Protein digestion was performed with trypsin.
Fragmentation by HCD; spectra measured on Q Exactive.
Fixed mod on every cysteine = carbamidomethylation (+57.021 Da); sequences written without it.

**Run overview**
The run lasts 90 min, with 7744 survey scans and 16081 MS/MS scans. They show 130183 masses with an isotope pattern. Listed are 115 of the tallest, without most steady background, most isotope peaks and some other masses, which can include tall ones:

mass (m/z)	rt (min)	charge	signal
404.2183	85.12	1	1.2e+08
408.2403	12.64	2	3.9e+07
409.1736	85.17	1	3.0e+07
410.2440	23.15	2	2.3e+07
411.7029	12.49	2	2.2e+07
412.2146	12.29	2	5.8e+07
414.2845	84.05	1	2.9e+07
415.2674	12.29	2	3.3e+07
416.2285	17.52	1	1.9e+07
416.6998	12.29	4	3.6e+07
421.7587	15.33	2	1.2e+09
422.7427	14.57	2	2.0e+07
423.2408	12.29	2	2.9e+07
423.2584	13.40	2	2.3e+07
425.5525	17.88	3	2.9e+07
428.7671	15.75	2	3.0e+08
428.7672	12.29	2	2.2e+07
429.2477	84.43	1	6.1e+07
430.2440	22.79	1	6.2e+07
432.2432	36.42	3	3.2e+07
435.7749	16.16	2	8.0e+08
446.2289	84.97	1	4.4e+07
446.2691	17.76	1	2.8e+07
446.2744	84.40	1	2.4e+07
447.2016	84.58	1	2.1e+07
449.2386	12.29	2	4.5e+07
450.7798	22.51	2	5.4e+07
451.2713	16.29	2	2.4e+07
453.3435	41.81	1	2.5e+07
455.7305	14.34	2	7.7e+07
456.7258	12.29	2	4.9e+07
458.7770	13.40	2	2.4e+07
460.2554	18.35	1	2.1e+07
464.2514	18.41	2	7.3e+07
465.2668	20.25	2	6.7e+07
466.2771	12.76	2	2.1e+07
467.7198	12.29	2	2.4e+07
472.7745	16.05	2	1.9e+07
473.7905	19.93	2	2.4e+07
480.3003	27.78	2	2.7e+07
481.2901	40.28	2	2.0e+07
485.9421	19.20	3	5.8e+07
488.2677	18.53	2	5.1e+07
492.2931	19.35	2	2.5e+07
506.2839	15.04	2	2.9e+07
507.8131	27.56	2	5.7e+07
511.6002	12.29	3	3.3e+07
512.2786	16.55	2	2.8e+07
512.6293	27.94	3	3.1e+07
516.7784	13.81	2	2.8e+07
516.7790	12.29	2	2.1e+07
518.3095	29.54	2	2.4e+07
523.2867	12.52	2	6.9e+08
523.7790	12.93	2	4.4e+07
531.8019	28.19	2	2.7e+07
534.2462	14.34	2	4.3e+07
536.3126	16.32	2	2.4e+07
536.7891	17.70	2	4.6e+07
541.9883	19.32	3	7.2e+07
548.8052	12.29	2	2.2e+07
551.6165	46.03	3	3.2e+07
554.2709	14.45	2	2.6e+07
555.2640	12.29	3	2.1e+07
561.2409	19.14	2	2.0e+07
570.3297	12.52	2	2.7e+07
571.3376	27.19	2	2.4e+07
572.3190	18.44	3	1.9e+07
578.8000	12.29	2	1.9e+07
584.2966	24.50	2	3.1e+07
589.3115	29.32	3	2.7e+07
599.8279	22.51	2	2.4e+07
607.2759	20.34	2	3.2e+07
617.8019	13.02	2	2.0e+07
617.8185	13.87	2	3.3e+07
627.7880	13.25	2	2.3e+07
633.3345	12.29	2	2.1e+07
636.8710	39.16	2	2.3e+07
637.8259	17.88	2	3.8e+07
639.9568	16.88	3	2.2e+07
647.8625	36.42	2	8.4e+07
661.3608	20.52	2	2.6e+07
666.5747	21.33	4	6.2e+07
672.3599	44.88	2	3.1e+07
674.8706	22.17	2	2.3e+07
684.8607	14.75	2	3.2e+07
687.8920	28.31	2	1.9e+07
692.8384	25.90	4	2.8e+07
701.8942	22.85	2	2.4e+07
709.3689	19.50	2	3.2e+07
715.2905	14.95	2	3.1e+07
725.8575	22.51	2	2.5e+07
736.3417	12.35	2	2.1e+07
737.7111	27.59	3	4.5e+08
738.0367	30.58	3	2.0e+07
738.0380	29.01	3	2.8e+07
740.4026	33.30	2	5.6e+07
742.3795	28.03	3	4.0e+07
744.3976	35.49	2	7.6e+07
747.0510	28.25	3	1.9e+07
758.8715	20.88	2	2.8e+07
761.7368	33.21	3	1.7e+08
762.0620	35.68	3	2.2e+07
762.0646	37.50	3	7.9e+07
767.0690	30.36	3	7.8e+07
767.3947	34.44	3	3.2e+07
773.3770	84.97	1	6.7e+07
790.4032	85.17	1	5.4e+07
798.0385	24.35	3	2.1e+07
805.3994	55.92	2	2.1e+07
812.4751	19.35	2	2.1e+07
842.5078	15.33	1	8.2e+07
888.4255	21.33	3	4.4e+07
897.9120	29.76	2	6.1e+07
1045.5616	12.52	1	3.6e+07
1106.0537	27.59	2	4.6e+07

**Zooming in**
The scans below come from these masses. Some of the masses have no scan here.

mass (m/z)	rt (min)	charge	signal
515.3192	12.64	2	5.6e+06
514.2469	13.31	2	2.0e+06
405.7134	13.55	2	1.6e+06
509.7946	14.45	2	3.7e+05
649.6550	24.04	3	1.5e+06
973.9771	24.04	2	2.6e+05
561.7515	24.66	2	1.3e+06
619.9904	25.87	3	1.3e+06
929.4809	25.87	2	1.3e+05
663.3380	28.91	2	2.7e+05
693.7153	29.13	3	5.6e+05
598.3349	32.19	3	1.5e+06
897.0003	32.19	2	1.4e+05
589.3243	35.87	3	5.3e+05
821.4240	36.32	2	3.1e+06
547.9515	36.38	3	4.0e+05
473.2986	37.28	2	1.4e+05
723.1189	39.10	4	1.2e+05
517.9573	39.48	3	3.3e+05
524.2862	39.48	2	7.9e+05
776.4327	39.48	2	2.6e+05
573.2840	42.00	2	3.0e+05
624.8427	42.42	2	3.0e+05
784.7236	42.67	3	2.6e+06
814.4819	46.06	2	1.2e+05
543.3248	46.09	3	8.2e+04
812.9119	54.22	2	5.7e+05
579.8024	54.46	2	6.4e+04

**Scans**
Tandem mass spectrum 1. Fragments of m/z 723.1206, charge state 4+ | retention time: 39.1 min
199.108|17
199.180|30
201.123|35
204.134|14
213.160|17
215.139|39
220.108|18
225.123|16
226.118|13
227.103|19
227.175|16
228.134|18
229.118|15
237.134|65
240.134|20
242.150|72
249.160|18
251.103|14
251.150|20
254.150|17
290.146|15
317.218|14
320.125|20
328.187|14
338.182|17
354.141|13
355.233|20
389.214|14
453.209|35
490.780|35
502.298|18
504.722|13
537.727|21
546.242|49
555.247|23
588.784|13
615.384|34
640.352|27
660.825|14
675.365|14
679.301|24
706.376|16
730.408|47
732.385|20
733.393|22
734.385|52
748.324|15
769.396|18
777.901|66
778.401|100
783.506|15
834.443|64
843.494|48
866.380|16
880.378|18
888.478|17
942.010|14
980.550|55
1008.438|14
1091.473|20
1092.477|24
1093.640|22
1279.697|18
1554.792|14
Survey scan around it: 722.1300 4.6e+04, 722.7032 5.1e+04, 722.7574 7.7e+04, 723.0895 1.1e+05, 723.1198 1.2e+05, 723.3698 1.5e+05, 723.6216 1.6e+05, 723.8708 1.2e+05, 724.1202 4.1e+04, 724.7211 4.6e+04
Explained peaks:
y2+ +DR	290.146
y3+ +V	389.214
y4+ +I	502.298
y5+ +I	615.384
y6+ +D	730.408
y7+ +L	843.494
y8+ +H	980.550
y8++	490.780
y9+ +L	1093.640
y11+ +GE	1279.697
y11++	640.352
y13++ +GM	734.385
y14+ +S	1554.792
y14++	777.901
y15++ +I	834.443
b2+ +VH	237.134
b3+ +T	338.182
b4+ +D	453.209
b6+ +PE	679.301
b8+ +SN	880.378
b9+ +Q	1008.438
b9++	504.722
b10++ +T	555.247
b7-H2O+	748.324
b10-H2O+	1091.473
b10-H2O++	546.242
int. PE-CO	199.108
int. II-CO	199.180
int. IS	201.123
int. IV	213.160
int. TI	215.139
int. PE	227.103
int. II	227.175
int. LD	229.118
int. LH	251.150
int. IVD	328.187
int. HTD	354.141
y14++ isotope	778.401
b10-H2O+ isotope	1092.477
Candidates, best first: {"VHTDPESNQTIISGMGELHLDIIVDR": "99%"}

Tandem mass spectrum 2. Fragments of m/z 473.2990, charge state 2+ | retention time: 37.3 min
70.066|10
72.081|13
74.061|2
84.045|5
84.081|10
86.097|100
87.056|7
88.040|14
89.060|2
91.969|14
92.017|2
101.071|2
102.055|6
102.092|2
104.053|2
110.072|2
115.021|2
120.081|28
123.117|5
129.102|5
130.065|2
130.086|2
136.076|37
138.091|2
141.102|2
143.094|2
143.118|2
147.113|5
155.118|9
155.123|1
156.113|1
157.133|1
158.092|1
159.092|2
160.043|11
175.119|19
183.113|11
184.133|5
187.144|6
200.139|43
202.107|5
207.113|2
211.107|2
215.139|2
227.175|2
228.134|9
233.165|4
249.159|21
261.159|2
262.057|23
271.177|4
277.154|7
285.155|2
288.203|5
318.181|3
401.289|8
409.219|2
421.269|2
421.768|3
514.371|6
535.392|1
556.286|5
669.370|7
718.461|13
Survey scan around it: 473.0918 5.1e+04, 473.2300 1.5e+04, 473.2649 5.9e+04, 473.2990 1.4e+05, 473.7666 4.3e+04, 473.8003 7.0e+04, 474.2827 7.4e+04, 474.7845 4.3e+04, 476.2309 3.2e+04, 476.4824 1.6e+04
Explained peaks:
y1+ +R	175.119
y2+ +I	288.203
y3+ +I	401.289
y4+ +L	514.371
y6+ +GF	718.461
b2+ +NL	228.134
b3+ +G	285.155
y1-NH3+	158.092
y2-NH3+	271.177
b2-NH3+	211.107
a1+	87.056
a2+	200.139
int. LI	227.175
int. FL-CO	233.165
int. FL	261.159
int. LGF	318.181
imm. L/I	86.097
imm. F	120.081
Candidates, best first: {"NLGFLIIR": "50%", "NLGFLILR": "50%"}

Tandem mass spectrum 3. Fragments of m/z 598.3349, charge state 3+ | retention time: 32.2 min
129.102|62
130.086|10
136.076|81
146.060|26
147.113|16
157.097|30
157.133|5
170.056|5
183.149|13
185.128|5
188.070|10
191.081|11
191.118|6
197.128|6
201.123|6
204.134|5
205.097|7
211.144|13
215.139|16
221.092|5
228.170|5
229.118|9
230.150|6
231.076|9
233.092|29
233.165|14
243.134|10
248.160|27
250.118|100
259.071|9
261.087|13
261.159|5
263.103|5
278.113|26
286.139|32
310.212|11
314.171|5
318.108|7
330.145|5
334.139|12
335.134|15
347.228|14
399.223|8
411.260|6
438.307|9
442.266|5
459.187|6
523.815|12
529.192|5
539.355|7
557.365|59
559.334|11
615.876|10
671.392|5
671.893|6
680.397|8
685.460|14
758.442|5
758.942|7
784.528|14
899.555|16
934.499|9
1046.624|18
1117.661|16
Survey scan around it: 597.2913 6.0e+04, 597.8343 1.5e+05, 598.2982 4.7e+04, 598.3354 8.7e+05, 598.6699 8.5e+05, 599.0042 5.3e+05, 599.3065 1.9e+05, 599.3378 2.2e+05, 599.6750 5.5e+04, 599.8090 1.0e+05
Explained peaks:
y1+ +K	147.113
y2+ +T	248.160
y3+ +V	347.228
y5+ +PI	557.365
y6+ +K	685.460
y7+ +V	784.528
y8+ +D	899.555
y9+ +F	1046.624
y9++	523.815
y10+ +A	1117.661
y10++	559.334
y11++ +L	615.876
y12++ +E	680.397
y14++ +GV	758.442
b2+ +NY	278.113
b3+ +G	335.134
y1-H2O+	129.102
y1-NH3+	130.086
y2-H2O+	230.150
y5-H2O+	539.355
y12-H2O++	671.392
b2-NH3+	261.087
b3-NH3+	318.108
a2+	250.118
int. GV	157.097
int. LA-CO	157.133
int. PI-CO	183.149
int. LA	185.128
int. VT	201.123
int. PI	211.144
int. EL-CO	215.139
int. YG	221.092
int. VK	228.170
int. VE	229.118
int. EL	243.134
int. FD	263.103
int. GVE	286.139
int. PIV	310.212
int. ELA	314.171
int. AFD	334.139
int. GVEL	399.223
int. PIVT	411.260
int. VKPI	438.307
imm. Y	136.076
y12-H2O++ isotope	671.893
y14++ isotope	758.942
Candidates, best first: {"NYGVELAFDVKPIVTK": "99%"}

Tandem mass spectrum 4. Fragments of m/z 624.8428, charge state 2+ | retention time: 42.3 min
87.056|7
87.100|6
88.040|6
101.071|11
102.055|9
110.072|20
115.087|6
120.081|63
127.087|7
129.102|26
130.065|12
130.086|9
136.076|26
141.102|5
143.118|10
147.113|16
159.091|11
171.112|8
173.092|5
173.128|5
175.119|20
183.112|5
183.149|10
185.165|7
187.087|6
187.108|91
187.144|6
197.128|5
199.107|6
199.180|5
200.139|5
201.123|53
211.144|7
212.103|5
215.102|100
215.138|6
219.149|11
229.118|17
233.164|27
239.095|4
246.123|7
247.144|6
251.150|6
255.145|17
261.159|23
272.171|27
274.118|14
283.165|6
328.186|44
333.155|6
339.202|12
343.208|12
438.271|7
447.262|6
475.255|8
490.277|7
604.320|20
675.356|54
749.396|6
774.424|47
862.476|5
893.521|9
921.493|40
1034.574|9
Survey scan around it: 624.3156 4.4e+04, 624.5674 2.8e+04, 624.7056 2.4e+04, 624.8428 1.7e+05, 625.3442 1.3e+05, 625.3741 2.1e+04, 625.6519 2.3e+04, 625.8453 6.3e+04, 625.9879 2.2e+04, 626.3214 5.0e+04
Explained peaks:
y1+ +R	175.119
y2+ +P	272.171
y3+ +A	343.208
y4+ +F	490.277
y5+ +N	604.320
y6+ +A	675.356
y7+ +V	774.424
y8+ +F	921.493
y9+ +L	1034.574
b2+ +DV	215.102
b3+ +L	328.186
b4+ +F	475.255
y2-NH3+	255.145
a1+	88.040
a2+	187.108
a4+	447.262
int. VA-CO	143.118
int. VA	171.112
int. FV-CO	219.149
int. LF-CO	233.164
int. FV	247.144
int. LF	261.159
int. ANF	333.155
imm. N	87.056
imm. F	120.081
Candidates, best first: {"DVLFVANFAPR": "99%"}

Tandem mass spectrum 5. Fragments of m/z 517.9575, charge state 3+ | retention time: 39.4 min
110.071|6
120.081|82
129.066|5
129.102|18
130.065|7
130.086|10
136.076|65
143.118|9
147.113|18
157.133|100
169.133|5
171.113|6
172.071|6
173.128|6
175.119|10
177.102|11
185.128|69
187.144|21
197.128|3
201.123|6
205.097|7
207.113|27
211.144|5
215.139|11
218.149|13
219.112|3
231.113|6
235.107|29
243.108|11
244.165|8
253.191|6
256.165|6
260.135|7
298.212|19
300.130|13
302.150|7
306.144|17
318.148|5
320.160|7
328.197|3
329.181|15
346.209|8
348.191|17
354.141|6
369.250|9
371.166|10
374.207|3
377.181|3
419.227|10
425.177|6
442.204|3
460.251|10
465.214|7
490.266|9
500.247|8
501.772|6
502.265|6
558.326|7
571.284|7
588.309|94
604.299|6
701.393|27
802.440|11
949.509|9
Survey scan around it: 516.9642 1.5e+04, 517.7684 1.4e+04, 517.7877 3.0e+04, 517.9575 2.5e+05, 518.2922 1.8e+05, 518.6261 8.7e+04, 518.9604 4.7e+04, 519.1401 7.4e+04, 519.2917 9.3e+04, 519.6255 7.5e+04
Explained peaks:
y1+ +K	147.113
y2+ +A	218.149
y3+ +Q	346.209
y4+ +N	460.251
y6+ +AG	588.309
y7+ +L	701.393
y8+ +T	802.440
y9+ +F	949.509
b2+ +AL	185.128
b3+ +L	298.212
b4+ +A	369.250
y1-H2O+	129.102
y1-NH3+	130.086
y2-NH3+	201.123
y3-H2O+	328.197
y3-NH3+	329.181
y5-NH3+	500.247
y6-NH3+	571.284
y10-H2O++	501.772
y10-NH3++	502.265
a2+	157.133
int. AG	129.066
int. GN	172.071
int. TL-CO	187.144
int. TL-H2O	197.128
int. AY-CO	207.113
int. TL	215.139
int. AF	219.112
int. AY	235.107
int. NQ	243.108
int. GNQ	300.130
int. AFT-H2O	302.150
int. AYA	306.144
int. AFT	320.160
int. LAY	348.191
int. AGNQ	371.166
int. LAYA	419.227
imm. F	120.081
imm. Y	136.076
Candidates, best first: {"ALLAYAFTLAGNQAK": "99%"}

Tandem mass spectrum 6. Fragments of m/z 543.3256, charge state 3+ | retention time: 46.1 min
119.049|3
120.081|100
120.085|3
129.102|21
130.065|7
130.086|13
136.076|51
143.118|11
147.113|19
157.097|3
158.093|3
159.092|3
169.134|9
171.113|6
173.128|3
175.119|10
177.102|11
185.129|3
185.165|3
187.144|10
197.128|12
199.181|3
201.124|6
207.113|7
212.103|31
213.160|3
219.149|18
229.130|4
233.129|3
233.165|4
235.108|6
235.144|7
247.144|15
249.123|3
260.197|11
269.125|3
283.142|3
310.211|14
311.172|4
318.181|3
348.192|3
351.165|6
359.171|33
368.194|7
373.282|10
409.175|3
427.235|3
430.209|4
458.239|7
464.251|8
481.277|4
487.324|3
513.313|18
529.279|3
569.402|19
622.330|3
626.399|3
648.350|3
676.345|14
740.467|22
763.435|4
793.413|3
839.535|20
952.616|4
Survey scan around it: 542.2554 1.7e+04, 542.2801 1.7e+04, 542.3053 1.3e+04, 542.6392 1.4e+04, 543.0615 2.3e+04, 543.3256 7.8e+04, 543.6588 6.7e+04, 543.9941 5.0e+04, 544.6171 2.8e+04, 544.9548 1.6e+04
Explained peaks:
y1+ +K	147.113
y2+ +L	260.197
y3+ +L	373.282
y3++	187.144
y5+ +PV	569.402
y7+ +GN	740.467
y8+ +V	839.535
y9+ +I	952.616
b2+ +VF	247.144
b3+ +A	318.181
b5+ +PN	529.279
b6+ +F	676.345
y1-H2O+	129.102
y1-NH3+	130.086
a2+	219.149
a6+	648.350
int. VG	157.097
int. PV-CO	169.134
int. IV-CO	185.165
int. PV	197.128
int. PN	212.103
int. IV	213.160
int. GNP	269.125
int. APN	283.142
int. PVL	310.211
int. NPV	311.172
int. PNF	359.171
int. VGNP	368.194
int. FAPN	430.209
imm. F	120.081
Candidates, best first: {"VFAPNFIVGNPVLLK": "99%"}

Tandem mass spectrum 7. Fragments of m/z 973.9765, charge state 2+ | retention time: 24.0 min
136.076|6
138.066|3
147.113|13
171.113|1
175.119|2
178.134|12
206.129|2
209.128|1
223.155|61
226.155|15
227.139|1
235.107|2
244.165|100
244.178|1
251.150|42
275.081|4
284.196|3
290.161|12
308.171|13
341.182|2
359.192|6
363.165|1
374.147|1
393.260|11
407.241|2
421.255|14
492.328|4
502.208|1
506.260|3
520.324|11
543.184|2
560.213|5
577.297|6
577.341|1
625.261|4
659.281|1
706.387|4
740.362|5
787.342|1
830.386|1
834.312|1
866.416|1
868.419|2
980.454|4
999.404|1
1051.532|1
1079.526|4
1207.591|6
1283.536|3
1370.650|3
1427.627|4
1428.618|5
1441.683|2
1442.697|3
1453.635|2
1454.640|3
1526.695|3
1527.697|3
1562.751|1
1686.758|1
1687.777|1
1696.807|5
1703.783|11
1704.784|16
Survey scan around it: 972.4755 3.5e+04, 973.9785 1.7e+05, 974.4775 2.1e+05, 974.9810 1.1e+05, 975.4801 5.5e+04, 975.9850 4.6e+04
Explained peaks:
y1+ +K	147.113
y2+ +P	244.165
y3+ +D	359.192
y4+ +F	506.260
y5+ +A	577.297
y6+ +Y	740.362
y7+ +Q	868.419
y12+	1427.627
y13+ +V	1526.695
y15+ +GI	1696.807
b2+ +HI	251.150
b3+ +G	308.171
b4+ +I	421.255
b5+ +V	520.324
b6+ +G	577.341
b7+ +E	706.387
b8+ +C	866.416
b9+ +N	980.454
b10+ +V	1079.526
b11+ +Q	1207.591
b12+ +Y	1370.650
b13+ +A	1441.683
b15+ +FD	1703.783
y2-H2O+	226.155
y2-NH3+	227.139
y3-H2O+	341.182
b3-H2O+	290.161
b15-NH3+	1686.758
a2+	223.155
a4+	393.260
a5+	492.328
a10+	1051.532
int. IG	171.113
int. YA	235.107
int. CN	275.081
int. IGI	284.196
int. QYA	363.165
int. CNV	374.147
int. CNVQ	502.208
imm. Y	136.076
y12+ isotope	1428.618
b13+ isotope	1442.697
y13+ isotope	1527.697
b15+ isotope	1704.784
Candidates, best first: {"HIGIVGECNVQYAFDPK": "99%"}

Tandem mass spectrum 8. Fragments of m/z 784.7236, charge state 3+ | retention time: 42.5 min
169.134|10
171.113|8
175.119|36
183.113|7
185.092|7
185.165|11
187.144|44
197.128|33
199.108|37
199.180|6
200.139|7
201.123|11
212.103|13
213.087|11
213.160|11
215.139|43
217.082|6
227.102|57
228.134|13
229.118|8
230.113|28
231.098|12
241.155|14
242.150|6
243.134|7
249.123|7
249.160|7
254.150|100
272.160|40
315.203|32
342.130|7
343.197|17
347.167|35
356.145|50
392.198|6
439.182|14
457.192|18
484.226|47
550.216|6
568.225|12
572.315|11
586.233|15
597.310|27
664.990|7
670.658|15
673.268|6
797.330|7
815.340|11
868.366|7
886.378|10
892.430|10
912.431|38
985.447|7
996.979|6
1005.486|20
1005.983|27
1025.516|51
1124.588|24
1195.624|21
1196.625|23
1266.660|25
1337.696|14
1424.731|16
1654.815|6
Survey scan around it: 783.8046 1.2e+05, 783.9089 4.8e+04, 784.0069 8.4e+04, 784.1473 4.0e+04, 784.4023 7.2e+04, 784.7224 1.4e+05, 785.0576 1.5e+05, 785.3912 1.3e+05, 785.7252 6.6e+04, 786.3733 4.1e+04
Explained peaks:
y1+ +R	175.119
y3+ +GD	347.167
y4+ +H	484.226
y5+ +L	597.310
y6++ +W	392.198
y7+ +E	912.431
y8+ +I	1025.516
y9+ +V	1124.588
y10+ +A	1195.624
y11+ +A	1266.660
y12+ +A	1337.696
y13+ +S	1424.731
y15+ +TE	1654.815
y16++ +E	892.430
y18++ +PE	1005.486
b2+ +IT	215.139
b3+ +G	272.160
b4+ +A	343.197
b2-H2O+	197.128
b3-H2O+	254.150
a2+	187.144
a4+	315.203
int. AV	171.113
int. VI-CO	185.165
int. PE-CO	199.108
int. TGA-H2O	212.103
int. ET-H2O	213.087
int. VI	213.160
int. ES	217.082
int. PE	227.102
int. TGA	230.113
int. ET	231.098
int. AAV	242.150
int. IE	243.134
int. PEE	356.145
int. PEET	457.192
int. PEETE	586.233
int. PEETES	673.268
y18++ isotope	1005.983
y10+ isotope	1196.625
Candidates, best first: {"ITGAPEETESAAAVIEWLHGDR": "99%"}

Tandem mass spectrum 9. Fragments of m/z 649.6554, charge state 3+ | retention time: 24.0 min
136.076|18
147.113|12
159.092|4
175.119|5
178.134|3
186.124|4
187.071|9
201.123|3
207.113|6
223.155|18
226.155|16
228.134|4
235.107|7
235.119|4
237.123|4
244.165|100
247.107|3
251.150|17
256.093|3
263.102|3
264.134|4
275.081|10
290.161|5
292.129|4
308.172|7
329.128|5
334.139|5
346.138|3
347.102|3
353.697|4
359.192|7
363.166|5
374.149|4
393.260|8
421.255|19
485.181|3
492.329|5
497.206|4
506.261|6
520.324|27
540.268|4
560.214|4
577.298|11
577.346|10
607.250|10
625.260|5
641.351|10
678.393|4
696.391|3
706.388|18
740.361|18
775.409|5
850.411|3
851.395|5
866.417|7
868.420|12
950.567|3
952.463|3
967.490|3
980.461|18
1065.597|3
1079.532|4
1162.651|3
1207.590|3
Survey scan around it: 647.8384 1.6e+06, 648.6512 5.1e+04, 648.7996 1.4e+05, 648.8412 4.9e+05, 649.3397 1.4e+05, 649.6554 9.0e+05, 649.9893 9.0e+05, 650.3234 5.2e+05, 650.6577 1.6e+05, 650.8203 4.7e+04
Same neutral mass as scan 7, at another charge and at about the same time. The peaks in common include scan 7's b11+, y1+, y2+, y3+, y4+, y5+, y6+ and y7+.
Explained peaks:
y1+ +K	147.113
y2+ +P	244.165
y3+ +D	359.192
y4+ +F	506.261
y5+ +A	577.298
y6+ +Y	740.361
y7+ +Q	868.420
y8+ +V	967.490
b2+ +HI	251.150
b3+ +G	308.172
b4+ +I	421.255
b5+ +V	520.324
b6+ +G	577.346
b7+ +E	706.388
b7++	353.697
b8+ +C	866.417
b9+ +N	980.461
b10+ +V	1079.532
b10++	540.268
b11+ +Q	1207.590
y2-H2O+	226.155
y7-H2O+	850.411
y7-NH3+	851.395
b3-H2O+	290.161
a2+	223.155
a4+	393.260
a5+	492.329
a7+	678.393
a9+	952.463
int. GE	187.071
int. YA-CO	207.113
int. VQ	228.134
int. YA	235.107
int. FD	263.102
int. QY-CO	264.134
int. CN	275.081
int. QY	292.129
int. AFD	334.139
int. GEC	347.102
int. QYA	363.166
int. CNV	374.149
int. YAFD	497.206
imm. Y	136.076
Candidates, best first: {"HIGIVGECNVQYAFDPK": "99%"}

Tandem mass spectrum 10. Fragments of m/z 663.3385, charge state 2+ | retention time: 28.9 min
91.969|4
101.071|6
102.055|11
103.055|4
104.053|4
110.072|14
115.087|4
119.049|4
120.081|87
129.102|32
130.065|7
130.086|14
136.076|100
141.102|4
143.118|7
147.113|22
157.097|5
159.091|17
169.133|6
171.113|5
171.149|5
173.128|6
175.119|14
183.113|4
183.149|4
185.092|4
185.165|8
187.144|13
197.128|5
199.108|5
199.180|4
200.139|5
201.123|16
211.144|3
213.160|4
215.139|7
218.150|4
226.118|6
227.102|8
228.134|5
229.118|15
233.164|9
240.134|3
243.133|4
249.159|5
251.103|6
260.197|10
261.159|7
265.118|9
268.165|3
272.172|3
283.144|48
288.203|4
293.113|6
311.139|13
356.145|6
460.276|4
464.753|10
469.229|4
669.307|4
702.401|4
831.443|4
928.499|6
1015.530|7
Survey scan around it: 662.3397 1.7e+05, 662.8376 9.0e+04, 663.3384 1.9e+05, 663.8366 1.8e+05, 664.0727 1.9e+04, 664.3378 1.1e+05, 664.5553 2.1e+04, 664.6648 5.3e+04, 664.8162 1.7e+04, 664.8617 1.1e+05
Explained peaks:
y1+ +K	147.113
y2+ +I	260.197
y4+ +AE	460.276
y6+ +EL	702.401
y7+ +E	831.443
y8+ +P	928.499
y8++	464.753
y9+ +S	1015.530
b2+ +FY	311.139
y1-H2O+	129.102
y1-NH3+	130.086
a2+	283.144
int. SP-CO	157.097
int. SP	185.092
int. PE-CO	199.108
int. EL-CO	215.139
int. PE	227.102
int. EL	243.133
int. YS	251.103
int. PEE	356.145
int. PEEL	469.229
int. PEELAE	669.307
imm. E	102.055
imm. F	120.081
imm. Y	136.076
Candidates, best first: {"FYSPEELAEIK": "99%"}

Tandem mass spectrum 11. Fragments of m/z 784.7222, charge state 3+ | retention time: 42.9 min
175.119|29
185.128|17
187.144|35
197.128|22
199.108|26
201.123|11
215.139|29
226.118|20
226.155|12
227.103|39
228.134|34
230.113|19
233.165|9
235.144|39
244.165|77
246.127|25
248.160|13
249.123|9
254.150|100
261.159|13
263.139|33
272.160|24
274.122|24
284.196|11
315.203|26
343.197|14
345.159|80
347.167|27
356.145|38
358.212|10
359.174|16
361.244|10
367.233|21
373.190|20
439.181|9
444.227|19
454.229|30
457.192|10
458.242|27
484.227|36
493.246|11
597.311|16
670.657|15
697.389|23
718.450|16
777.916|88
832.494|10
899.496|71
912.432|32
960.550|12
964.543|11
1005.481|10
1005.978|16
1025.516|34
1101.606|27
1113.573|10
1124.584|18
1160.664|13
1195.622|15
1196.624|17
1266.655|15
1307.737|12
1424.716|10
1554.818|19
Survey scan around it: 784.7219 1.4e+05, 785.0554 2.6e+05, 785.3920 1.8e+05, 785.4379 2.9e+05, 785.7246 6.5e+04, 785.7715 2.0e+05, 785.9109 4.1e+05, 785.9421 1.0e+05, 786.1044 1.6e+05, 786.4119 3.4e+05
Same precursor as scan 8 and at about the same time. The peaks in common include scan 8's y5+, y7+, y8+, y9+, y10+, y11+, y13+ and y18++.
Explained peaks:
y1+ +R	175.119
y3+ +GD	347.167
y4+ +H	484.227
y5+ +L	597.311
y7+ +EW	912.432
y8+ +I	1025.516
y9+ +V	1124.584
y10+ +A	1195.622
y11+ +A	1266.655
y13+ +SA	1424.716
y18++	1005.481
b2+ +IT	215.139
b3+ +G	272.160
b4+ +A	343.197
b2-H2O+	197.128
b3-H2O+	254.150
a2+	187.144
a3+	244.165
a4+	315.203
int. GAP	226.118
int. TGA	230.113
int. AVI	284.196
int. PEE	356.145
int. PEET	457.192
y18++ isotope	1005.978
y10+ isotope	1196.624
Candidates, best first: {"ITGAPEETESAAAVIEWLHGDR": "99%"}

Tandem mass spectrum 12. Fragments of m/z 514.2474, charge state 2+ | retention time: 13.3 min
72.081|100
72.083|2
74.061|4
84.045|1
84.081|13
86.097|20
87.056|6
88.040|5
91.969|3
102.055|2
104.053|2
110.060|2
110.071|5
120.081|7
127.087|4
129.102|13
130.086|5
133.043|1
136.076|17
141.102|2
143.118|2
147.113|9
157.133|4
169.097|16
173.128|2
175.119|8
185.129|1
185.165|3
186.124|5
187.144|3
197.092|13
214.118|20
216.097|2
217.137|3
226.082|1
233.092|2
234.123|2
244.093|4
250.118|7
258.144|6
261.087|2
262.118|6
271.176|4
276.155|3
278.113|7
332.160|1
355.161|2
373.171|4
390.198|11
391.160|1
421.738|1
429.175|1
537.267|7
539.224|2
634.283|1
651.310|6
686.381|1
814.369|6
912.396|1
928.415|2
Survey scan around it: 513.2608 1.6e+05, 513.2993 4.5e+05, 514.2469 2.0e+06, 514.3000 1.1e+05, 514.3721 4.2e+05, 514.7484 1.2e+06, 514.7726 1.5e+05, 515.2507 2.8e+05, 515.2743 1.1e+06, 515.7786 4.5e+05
Explained peaks:
y1+ +K	147.113
y2+ +E	276.155
y3+ +N	390.198
y4+ +F	537.267
y5+ +N	651.310
y6+ +Y	814.369
y7+ +N	928.415
b2+ +VN	214.118
y1-H2O+	129.102
y1-NH3+	130.086
y2-H2O+	258.144
y3-NH3+	373.171
y5-NH3+	634.283
b2-NH3+	197.092
a2+	186.124
int. NE-CO	216.097
int. NE-H2O	226.082
int. NF-CO	234.123
int. NE	244.093
int. NY-CO	250.118
int. NF	262.118
int. NY	278.113
int. FNE	391.160
int. NYNF	539.224
imm. V	72.081
imm. E-H2O	84.045
imm. K-NH3	84.081
imm. N	87.056
imm. E	102.055
imm. F	120.081
imm. Y	136.076
Candidates, best first: {"VNYNFNEK": "99%"}

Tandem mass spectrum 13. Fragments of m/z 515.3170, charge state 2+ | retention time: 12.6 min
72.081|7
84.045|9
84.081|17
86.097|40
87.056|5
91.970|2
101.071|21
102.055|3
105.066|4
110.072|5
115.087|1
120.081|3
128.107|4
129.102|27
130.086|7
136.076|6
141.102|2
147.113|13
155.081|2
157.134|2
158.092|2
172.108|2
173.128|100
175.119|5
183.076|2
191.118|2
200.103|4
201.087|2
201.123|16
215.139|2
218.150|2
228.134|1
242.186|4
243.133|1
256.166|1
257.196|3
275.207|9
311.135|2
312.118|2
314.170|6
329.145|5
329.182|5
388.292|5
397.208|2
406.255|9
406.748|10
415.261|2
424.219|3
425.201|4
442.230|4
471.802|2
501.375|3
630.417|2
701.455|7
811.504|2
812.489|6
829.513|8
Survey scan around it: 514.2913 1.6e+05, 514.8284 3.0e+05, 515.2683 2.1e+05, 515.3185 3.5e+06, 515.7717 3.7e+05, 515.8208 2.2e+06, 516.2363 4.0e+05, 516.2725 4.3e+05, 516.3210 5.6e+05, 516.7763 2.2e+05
Explained peaks: -
Candidates, best first: unknown

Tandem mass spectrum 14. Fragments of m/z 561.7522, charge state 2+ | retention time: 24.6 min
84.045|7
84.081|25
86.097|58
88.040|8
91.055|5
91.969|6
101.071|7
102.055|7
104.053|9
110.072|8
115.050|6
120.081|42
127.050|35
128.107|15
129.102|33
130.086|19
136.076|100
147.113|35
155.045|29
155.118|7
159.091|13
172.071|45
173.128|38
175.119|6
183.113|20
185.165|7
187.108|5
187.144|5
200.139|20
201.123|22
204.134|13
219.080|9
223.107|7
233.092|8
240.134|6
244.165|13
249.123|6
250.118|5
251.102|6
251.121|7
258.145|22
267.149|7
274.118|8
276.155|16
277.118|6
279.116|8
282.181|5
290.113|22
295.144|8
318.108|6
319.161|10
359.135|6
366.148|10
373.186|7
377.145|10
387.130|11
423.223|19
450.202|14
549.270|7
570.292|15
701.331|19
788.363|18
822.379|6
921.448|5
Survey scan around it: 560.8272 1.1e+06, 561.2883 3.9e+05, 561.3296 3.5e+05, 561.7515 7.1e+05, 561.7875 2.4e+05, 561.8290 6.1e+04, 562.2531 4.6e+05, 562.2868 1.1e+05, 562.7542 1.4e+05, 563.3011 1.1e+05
Explained peaks:
y1+ +K	147.113
y2+ +E	276.155
y3+ +F	423.223
y4+ +F	570.292
y5+ +M	701.331
y6+ +S	788.363
b2+ +GN	172.071
y1-H2O+	129.102
y1-NH3+	130.086
y2-H2O+	258.145
b2-NH3+	155.045
b3-NH3+	318.108
int. SMF	366.148
imm. E-H2O	84.045
imm. K-NH3	84.081
imm. E	102.055
imm. M	104.053
imm. F	120.081
imm. Y	136.076
Candidates, best first: {"GNYSMFFEK": "99%"}

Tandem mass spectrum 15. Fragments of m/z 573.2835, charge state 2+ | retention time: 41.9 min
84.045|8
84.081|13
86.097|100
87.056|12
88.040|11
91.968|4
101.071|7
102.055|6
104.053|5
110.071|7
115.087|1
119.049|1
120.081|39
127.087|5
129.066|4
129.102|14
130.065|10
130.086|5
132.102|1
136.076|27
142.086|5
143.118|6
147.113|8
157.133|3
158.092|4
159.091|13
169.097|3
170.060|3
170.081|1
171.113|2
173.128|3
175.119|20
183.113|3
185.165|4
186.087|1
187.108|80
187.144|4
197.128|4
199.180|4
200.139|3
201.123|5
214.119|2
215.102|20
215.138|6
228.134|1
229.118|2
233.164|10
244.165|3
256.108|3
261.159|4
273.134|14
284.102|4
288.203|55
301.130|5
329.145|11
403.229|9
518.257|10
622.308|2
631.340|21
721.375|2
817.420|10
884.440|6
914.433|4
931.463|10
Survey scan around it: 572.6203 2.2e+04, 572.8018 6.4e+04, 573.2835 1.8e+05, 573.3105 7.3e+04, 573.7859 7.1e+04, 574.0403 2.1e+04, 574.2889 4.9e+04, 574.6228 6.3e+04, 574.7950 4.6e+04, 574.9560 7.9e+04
Explained peaks:
y1+ +R	175.119
y2+ +L	288.203
y3+ +D	403.229
y4+ +D	518.257
y5+ +L	631.340
y6+ +W	817.420
y7+ +N	931.463
b2+ +DV	215.102
b3+ +N	329.145
y1-NH3+	158.092
y7-NH3+	914.433
a1+	88.040
a2+	187.108
int. LD-CO	201.123
int. VN	214.119
int. LD	229.118
int. NW-CO	273.134
int. NW	301.130
imm. L/I	86.097
imm. N	87.056
imm. W	159.091
Candidates, best first: {"DVNWLDDLR": "99%"}

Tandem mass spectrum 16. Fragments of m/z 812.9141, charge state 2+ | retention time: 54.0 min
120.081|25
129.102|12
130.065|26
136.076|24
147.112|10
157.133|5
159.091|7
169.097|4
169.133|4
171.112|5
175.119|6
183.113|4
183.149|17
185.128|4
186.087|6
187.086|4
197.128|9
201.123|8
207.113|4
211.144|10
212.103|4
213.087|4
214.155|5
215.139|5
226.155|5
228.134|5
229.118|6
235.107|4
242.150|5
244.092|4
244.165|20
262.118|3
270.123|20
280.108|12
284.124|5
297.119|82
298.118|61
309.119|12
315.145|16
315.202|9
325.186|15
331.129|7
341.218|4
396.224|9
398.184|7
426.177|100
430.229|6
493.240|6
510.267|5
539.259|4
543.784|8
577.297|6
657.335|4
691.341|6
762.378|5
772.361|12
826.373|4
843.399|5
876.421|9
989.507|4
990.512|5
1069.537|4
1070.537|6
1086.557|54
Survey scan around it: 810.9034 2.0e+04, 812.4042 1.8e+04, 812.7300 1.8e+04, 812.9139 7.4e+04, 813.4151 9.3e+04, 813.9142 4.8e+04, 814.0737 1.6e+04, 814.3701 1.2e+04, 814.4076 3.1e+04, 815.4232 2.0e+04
Explained peaks:
y1+ +K	147.112
y2+ +P	244.165
y3+ +A	315.202
y4+ +D	430.229
y5+ +F	577.297
y6+ +N	691.341
y7+ +A	762.378
y8+ +N	876.421
y9+ +L	989.507
y10+ +P	1086.557
y10++	543.784
b2+ +(pyro)-QW	298.118
b3+ +Q	426.177
b4+ +I	539.259
y1-H2O+	129.102
y2-H2O+	226.155
y10-NH3+	1069.537
b2-H2O+	280.108
a2+	270.123
a3+	398.184
int. AP	169.097
int. IP-CO	183.149
int. NA	186.087
int. IP	211.144
int. QI-CO	214.155
int. LN	228.134
int. QI	242.150
int. NF	262.118
int. DAP	284.124
int. WQ	315.145
int. PLN	325.186
int. PLNA	396.224
int. PLNAN	510.267
int. PLNANF	657.335
imm. F	120.081
imm. W	159.091
Candidates, best first: {"(pyro)-QWQIPLNANFDAPK": "99%"}

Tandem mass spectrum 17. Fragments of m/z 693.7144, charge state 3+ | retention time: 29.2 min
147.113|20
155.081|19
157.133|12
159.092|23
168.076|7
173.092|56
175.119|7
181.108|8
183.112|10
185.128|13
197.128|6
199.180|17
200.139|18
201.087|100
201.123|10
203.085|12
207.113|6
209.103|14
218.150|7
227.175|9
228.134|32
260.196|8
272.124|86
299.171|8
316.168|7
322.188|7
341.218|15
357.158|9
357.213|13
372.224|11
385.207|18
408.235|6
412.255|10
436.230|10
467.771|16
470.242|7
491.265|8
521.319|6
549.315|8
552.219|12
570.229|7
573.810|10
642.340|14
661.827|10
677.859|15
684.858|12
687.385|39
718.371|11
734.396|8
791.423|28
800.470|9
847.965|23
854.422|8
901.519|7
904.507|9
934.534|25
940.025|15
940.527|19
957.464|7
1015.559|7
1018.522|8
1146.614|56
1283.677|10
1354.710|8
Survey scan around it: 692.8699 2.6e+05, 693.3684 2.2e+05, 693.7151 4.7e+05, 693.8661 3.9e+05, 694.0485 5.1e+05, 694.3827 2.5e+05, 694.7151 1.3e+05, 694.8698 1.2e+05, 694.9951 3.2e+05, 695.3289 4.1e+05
Explained peaks: -
Candidates, best first: unidentified

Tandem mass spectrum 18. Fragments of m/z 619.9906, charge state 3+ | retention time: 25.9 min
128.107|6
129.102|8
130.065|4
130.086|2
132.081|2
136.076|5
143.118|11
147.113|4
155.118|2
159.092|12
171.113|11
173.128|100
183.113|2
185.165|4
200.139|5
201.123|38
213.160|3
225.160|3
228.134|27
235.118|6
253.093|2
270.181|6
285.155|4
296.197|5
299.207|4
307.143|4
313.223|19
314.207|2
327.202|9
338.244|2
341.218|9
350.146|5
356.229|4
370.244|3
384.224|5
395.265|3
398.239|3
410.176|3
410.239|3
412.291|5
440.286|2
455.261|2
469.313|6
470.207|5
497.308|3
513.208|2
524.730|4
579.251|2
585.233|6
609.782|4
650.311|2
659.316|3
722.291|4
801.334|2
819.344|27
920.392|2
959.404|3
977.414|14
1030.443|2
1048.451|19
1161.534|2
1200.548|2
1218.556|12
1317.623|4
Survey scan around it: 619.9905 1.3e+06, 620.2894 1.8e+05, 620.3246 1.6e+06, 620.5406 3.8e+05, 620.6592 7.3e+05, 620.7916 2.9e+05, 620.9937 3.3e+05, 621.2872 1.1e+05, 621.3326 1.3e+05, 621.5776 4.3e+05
Explained peaks:
y1+ +K	147.113
y2+ +C	307.143
y3+ +Y	470.207
y4+ +D	585.233
y5+ +H	722.291
y6+ +P	819.344
y6++	410.176
y7+ +T	920.392
y8+ +G	977.414
y9+ +A	1048.451
y9++	524.730
y10+ +I	1161.534
y11+ +G	1218.556
y11++	609.782
y12+ +V	1317.623
y12++	659.316
b2+ +TV	201.123
b3+ +L	314.207
y1-H2O+	129.102
y1-NH3+	130.086
y6-H2O+	801.334
y8-H2O+	959.404
y9-H2O+	1030.443
y11-H2O+	1200.548
y12-H2O++	650.311
b2-H2O+	183.113
b3-H2O+	296.197
b5-H2O+	410.239
a2+	173.128
int. LG-CO	143.118
int. LG	171.113
int. VL-CO	185.165
int. VL	213.160
int. LGG	228.134
int. PH	235.118
int. HD	253.093
int. VLG	270.181
int. VLGG	327.202
int. LGGI	341.218
int. PHD	350.146
int. PHDY	513.208
imm. Y	136.076
Candidates, best first: {"TVLGGIVGIAGTPHDYCK": "99%"}

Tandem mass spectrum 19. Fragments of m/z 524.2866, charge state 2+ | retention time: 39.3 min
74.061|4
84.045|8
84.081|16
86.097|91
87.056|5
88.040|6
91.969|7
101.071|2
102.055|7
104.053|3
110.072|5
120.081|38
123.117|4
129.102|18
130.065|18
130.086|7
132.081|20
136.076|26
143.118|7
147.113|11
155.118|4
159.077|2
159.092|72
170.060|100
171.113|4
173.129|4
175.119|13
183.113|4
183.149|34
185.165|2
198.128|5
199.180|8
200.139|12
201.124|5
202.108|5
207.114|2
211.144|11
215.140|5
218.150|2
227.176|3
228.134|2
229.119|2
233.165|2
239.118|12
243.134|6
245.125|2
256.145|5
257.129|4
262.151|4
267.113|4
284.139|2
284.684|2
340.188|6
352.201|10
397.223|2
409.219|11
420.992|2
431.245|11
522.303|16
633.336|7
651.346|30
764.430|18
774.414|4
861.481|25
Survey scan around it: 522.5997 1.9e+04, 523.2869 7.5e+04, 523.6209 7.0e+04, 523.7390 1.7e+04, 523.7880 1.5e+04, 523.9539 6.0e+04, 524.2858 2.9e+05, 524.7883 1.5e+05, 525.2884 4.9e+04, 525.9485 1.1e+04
Explained peaks:
y1+ +R	175.119
y2+ +S	262.151
y3+ +F	409.219
y4+ +L	522.303
y5+ +E	651.346
y6+ +I	764.430
y7+ +P	861.481
y7++	431.245
b2+ +WP	284.139
b3+ +I	397.223
y2-NH3+	245.125
y5-H2O+	633.336
a2+	256.145
int. PI-CO	183.149
int. PI	211.144
int. IE-CO	215.140
int. IE	243.134
int. PIE	340.188
imm. E-H2O	84.045
imm. L/I	86.097
imm. E	102.055
imm. F	120.081
imm. W	159.092
Candidates, best first: {"WPIELFSR": "50%", "WPIEIFSR": "50%"}

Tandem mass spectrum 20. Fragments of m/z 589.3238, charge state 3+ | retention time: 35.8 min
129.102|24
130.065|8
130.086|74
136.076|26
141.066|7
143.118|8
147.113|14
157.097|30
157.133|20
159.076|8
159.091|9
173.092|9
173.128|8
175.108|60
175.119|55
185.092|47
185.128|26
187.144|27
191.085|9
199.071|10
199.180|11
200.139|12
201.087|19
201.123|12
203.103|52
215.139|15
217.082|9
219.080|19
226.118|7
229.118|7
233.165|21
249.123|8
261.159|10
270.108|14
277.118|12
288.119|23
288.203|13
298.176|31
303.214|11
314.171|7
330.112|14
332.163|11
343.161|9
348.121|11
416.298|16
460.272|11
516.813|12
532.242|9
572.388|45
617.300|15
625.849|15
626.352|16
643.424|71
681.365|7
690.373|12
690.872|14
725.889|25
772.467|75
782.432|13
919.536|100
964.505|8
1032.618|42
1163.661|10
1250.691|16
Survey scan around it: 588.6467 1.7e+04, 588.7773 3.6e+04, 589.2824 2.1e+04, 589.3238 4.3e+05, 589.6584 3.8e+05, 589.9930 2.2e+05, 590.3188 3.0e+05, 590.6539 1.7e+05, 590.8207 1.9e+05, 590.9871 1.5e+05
Explained peaks:
y1+ +R	175.119
y2+ +K	303.214
y3+ +I	416.298
y5+ +GV	572.388
y6+ +A	643.424
y7+ +E	772.467
y8+ +F	919.536
y8++	460.272
y9+ +L	1032.618
y9++	516.813
y10+ +M	1163.661
y11+ +S	1250.691
y11++	625.849
y12++ +E	690.373
y13++ +A	725.889
y14++ +L	782.432
b2+ +TT	203.103
y3-NH3++	200.139
y12-H2O++	681.365
b2-H2O+	185.092
b3-H2O+	298.176
a2+	175.108
int. GV-CO	129.102
int. GV	157.097
int. LA-CO	157.133
int. AE-CO	173.092
int. LA	185.128
int. TL-CO	187.144
int. SM-CO	191.085
int. ES-H2O	199.071
int. AE	201.087
int. TL	215.139
int. ES	217.082
int. SM	219.080
int. LF-CO	233.165
int. FE-CO	249.123
int. LF	261.159
int. AES-H2O	270.108
int. FE	277.118
int. AES	288.119
int. LAE	314.171
int. ESM-H2O	330.112
int. SML	332.163
int. ESM	348.121
y11++ isotope	626.352
y12++ isotope	690.872
Candidates, best first: {"TTLAESMLFEAGVIKR": "99%"}

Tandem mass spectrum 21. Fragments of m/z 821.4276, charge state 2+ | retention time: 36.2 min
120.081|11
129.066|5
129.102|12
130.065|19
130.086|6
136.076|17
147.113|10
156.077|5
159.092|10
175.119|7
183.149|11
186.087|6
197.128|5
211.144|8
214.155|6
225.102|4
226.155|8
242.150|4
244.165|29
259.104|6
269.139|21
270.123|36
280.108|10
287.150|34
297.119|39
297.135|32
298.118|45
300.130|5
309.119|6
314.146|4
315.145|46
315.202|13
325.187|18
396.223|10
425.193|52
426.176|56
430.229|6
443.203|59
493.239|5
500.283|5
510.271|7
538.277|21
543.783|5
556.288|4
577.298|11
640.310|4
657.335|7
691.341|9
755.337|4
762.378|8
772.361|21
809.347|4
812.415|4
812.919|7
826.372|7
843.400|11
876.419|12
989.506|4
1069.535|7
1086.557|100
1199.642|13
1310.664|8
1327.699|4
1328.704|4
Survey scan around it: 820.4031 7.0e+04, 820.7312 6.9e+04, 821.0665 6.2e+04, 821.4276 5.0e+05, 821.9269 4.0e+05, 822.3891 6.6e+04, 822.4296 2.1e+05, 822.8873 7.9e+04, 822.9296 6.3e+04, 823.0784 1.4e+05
Relative to scan 16, the neutral mass is about 17.03 Da heavier. Recurring here: that scan's y4+, y5+, y6+, y7+, y8+, y9+, y10+ and y10++. Shifted by that mass: scan 16's b2+ to 315.145, b3+ to 443.203, b4+ to 556.288.
Explained peaks:
y1+ +K	147.113
y2+ +P	244.165
y3+ +A	315.202
y4+ +D	430.229
y5+ +F	577.298
y6+ +N	691.341
y7+ +A	762.378
y8+ +N	876.419
y9+ +L	989.506
y10+ +P	1086.557
y10++	543.783
y11+ +I	1199.642
y12+ +Q	1327.699
b2+ +QW	315.145
b3+ +Q	443.203
b4+ +I	556.288
y1-H2O+	129.102
y1-NH3+	130.086
y2-H2O+	226.155
y10-NH3+	1069.535
y12-NH3+	1310.664
b2-H2O+	297.135
b2-NH3+	298.118
b3-H2O+	425.193
b3-NH3+	426.176
b4-H2O+	538.277
a2+	287.150
p-H2O++	812.415
int. IP-CO	183.149
int. NA	186.087
int. IP	211.144
int. QI-CO	214.155
int. QI	242.150
int. NAN	300.130
int. PLN	325.187
int. PLNA	396.223
int. PLNAN	510.271
int. PLNANF	657.335
imm. F	120.081
imm. W	159.092
p-H2O++ isotope	812.919
y12+ isotope	1328.704
Candidates, best first: {"QWQIPLNANFDAPK": "99%"}

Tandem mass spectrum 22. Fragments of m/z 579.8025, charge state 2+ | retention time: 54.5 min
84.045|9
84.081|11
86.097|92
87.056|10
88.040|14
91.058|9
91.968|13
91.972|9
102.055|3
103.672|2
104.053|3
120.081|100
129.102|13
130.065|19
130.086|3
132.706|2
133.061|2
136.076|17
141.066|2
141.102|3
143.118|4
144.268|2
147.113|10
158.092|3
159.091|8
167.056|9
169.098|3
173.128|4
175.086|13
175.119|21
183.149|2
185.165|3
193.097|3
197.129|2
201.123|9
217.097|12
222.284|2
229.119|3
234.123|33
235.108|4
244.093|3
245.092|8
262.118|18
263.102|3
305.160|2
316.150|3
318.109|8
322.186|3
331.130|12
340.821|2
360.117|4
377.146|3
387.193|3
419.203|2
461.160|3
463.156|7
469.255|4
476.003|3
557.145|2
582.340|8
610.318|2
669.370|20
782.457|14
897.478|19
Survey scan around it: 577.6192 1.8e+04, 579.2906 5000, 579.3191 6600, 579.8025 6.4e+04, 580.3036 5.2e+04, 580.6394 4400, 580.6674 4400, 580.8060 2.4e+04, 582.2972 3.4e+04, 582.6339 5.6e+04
Explained peaks:
y1+ +R	175.119
y2+ +F	322.186
y3+ +F	469.255
y4+ +L	582.340
y5+ +S	669.370
y6+ +L	782.457
y7+ +D	897.478
b2+ +NF	262.118
b3+ +D	377.146
y1-NH3+	158.092
y2-NH3+	305.160
b2-NH3+	245.092
b3-NH3+	360.117
a1+	87.056
a2+	234.123
int. LS-CO	173.128
int. LS	201.123
int. DL	229.119
int. FD-CO	235.108
int. FD	263.102
int. DLS	316.150
imm. L/I	86.097
imm. D	88.040
imm. F	120.081
Candidates, best first: {"NFDLSLFFR": "99%"}

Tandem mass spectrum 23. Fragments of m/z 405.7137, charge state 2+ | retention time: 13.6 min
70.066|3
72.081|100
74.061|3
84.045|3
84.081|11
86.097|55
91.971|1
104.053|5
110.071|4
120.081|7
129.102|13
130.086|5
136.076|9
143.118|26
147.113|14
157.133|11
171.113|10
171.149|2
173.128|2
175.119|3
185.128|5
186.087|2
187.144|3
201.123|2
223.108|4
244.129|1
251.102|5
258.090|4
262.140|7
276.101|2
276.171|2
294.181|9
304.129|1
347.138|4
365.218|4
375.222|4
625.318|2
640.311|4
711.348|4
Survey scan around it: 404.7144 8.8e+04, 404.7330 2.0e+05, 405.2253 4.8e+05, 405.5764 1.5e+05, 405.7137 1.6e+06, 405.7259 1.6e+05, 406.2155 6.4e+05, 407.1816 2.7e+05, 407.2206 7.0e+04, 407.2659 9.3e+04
Explained peaks:
y1+ +K	147.113
y2+ +F	294.181
y3+ +A	365.218
y6+ +GSM	640.311
y7+ +A	711.348
b2+ +VA	171.113
y1-H2O+	129.102
y1-NH3+	130.086
y2-H2O+	276.171
a2+	143.118
int. GSM-H2O	258.090
int. GSM	276.101
int. AGSM	347.138
imm. V	72.081
imm. K-NH3	84.081
imm. M	104.053
imm. F	120.081
Candidates, best first: {"VAGSMAFK": "99%"}

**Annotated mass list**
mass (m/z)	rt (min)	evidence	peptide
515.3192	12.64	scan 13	unlabelled
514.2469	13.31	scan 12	VNYNFNEK
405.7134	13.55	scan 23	VAGSMAFK
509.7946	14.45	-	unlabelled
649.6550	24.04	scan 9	HIGIVGECNVQYAFDPK
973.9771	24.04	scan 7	HIGIVGECNVQYAFDPK
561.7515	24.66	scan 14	GNYSMFFEK
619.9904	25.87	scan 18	TVLGGIVGIAGTPHDYCK
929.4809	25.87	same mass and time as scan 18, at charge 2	TVLGGIVGIAGTPHDYCK
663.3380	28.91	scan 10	FYSPEELAEIK
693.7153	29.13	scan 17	unlabelled
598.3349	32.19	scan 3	NYGVELAFDVKPIVTK
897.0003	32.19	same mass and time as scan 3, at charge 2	NYGVELAFDVKPIVTK
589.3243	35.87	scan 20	TTLAESMLFEAGVIKR
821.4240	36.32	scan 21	QWQIPLNANFDAPK
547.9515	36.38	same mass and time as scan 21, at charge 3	QWQIPLNANFDAPK
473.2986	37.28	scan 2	NLGFLIIR (I or L uncertain)
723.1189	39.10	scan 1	VHTDPESNQTIISGMGELHLDIIVDR
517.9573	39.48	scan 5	ALLAYAFTLAGNQAK
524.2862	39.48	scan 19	WPIELFSR (I or L uncertain)
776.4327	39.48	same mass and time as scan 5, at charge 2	ALLAYAFTLAGNQAK
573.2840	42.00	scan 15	DVNWLDDLR
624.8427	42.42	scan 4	DVLFVANFAPR
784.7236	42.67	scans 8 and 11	ITGAPEETESAAAVIEWLHGDR
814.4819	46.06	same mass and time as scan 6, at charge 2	VFAPNFIVGNPVLLK
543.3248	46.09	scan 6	VFAPNFIVGNPVLLK
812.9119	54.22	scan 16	(pyro)-QWQIPLNANFDAPK
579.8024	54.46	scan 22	NFDLSLFFR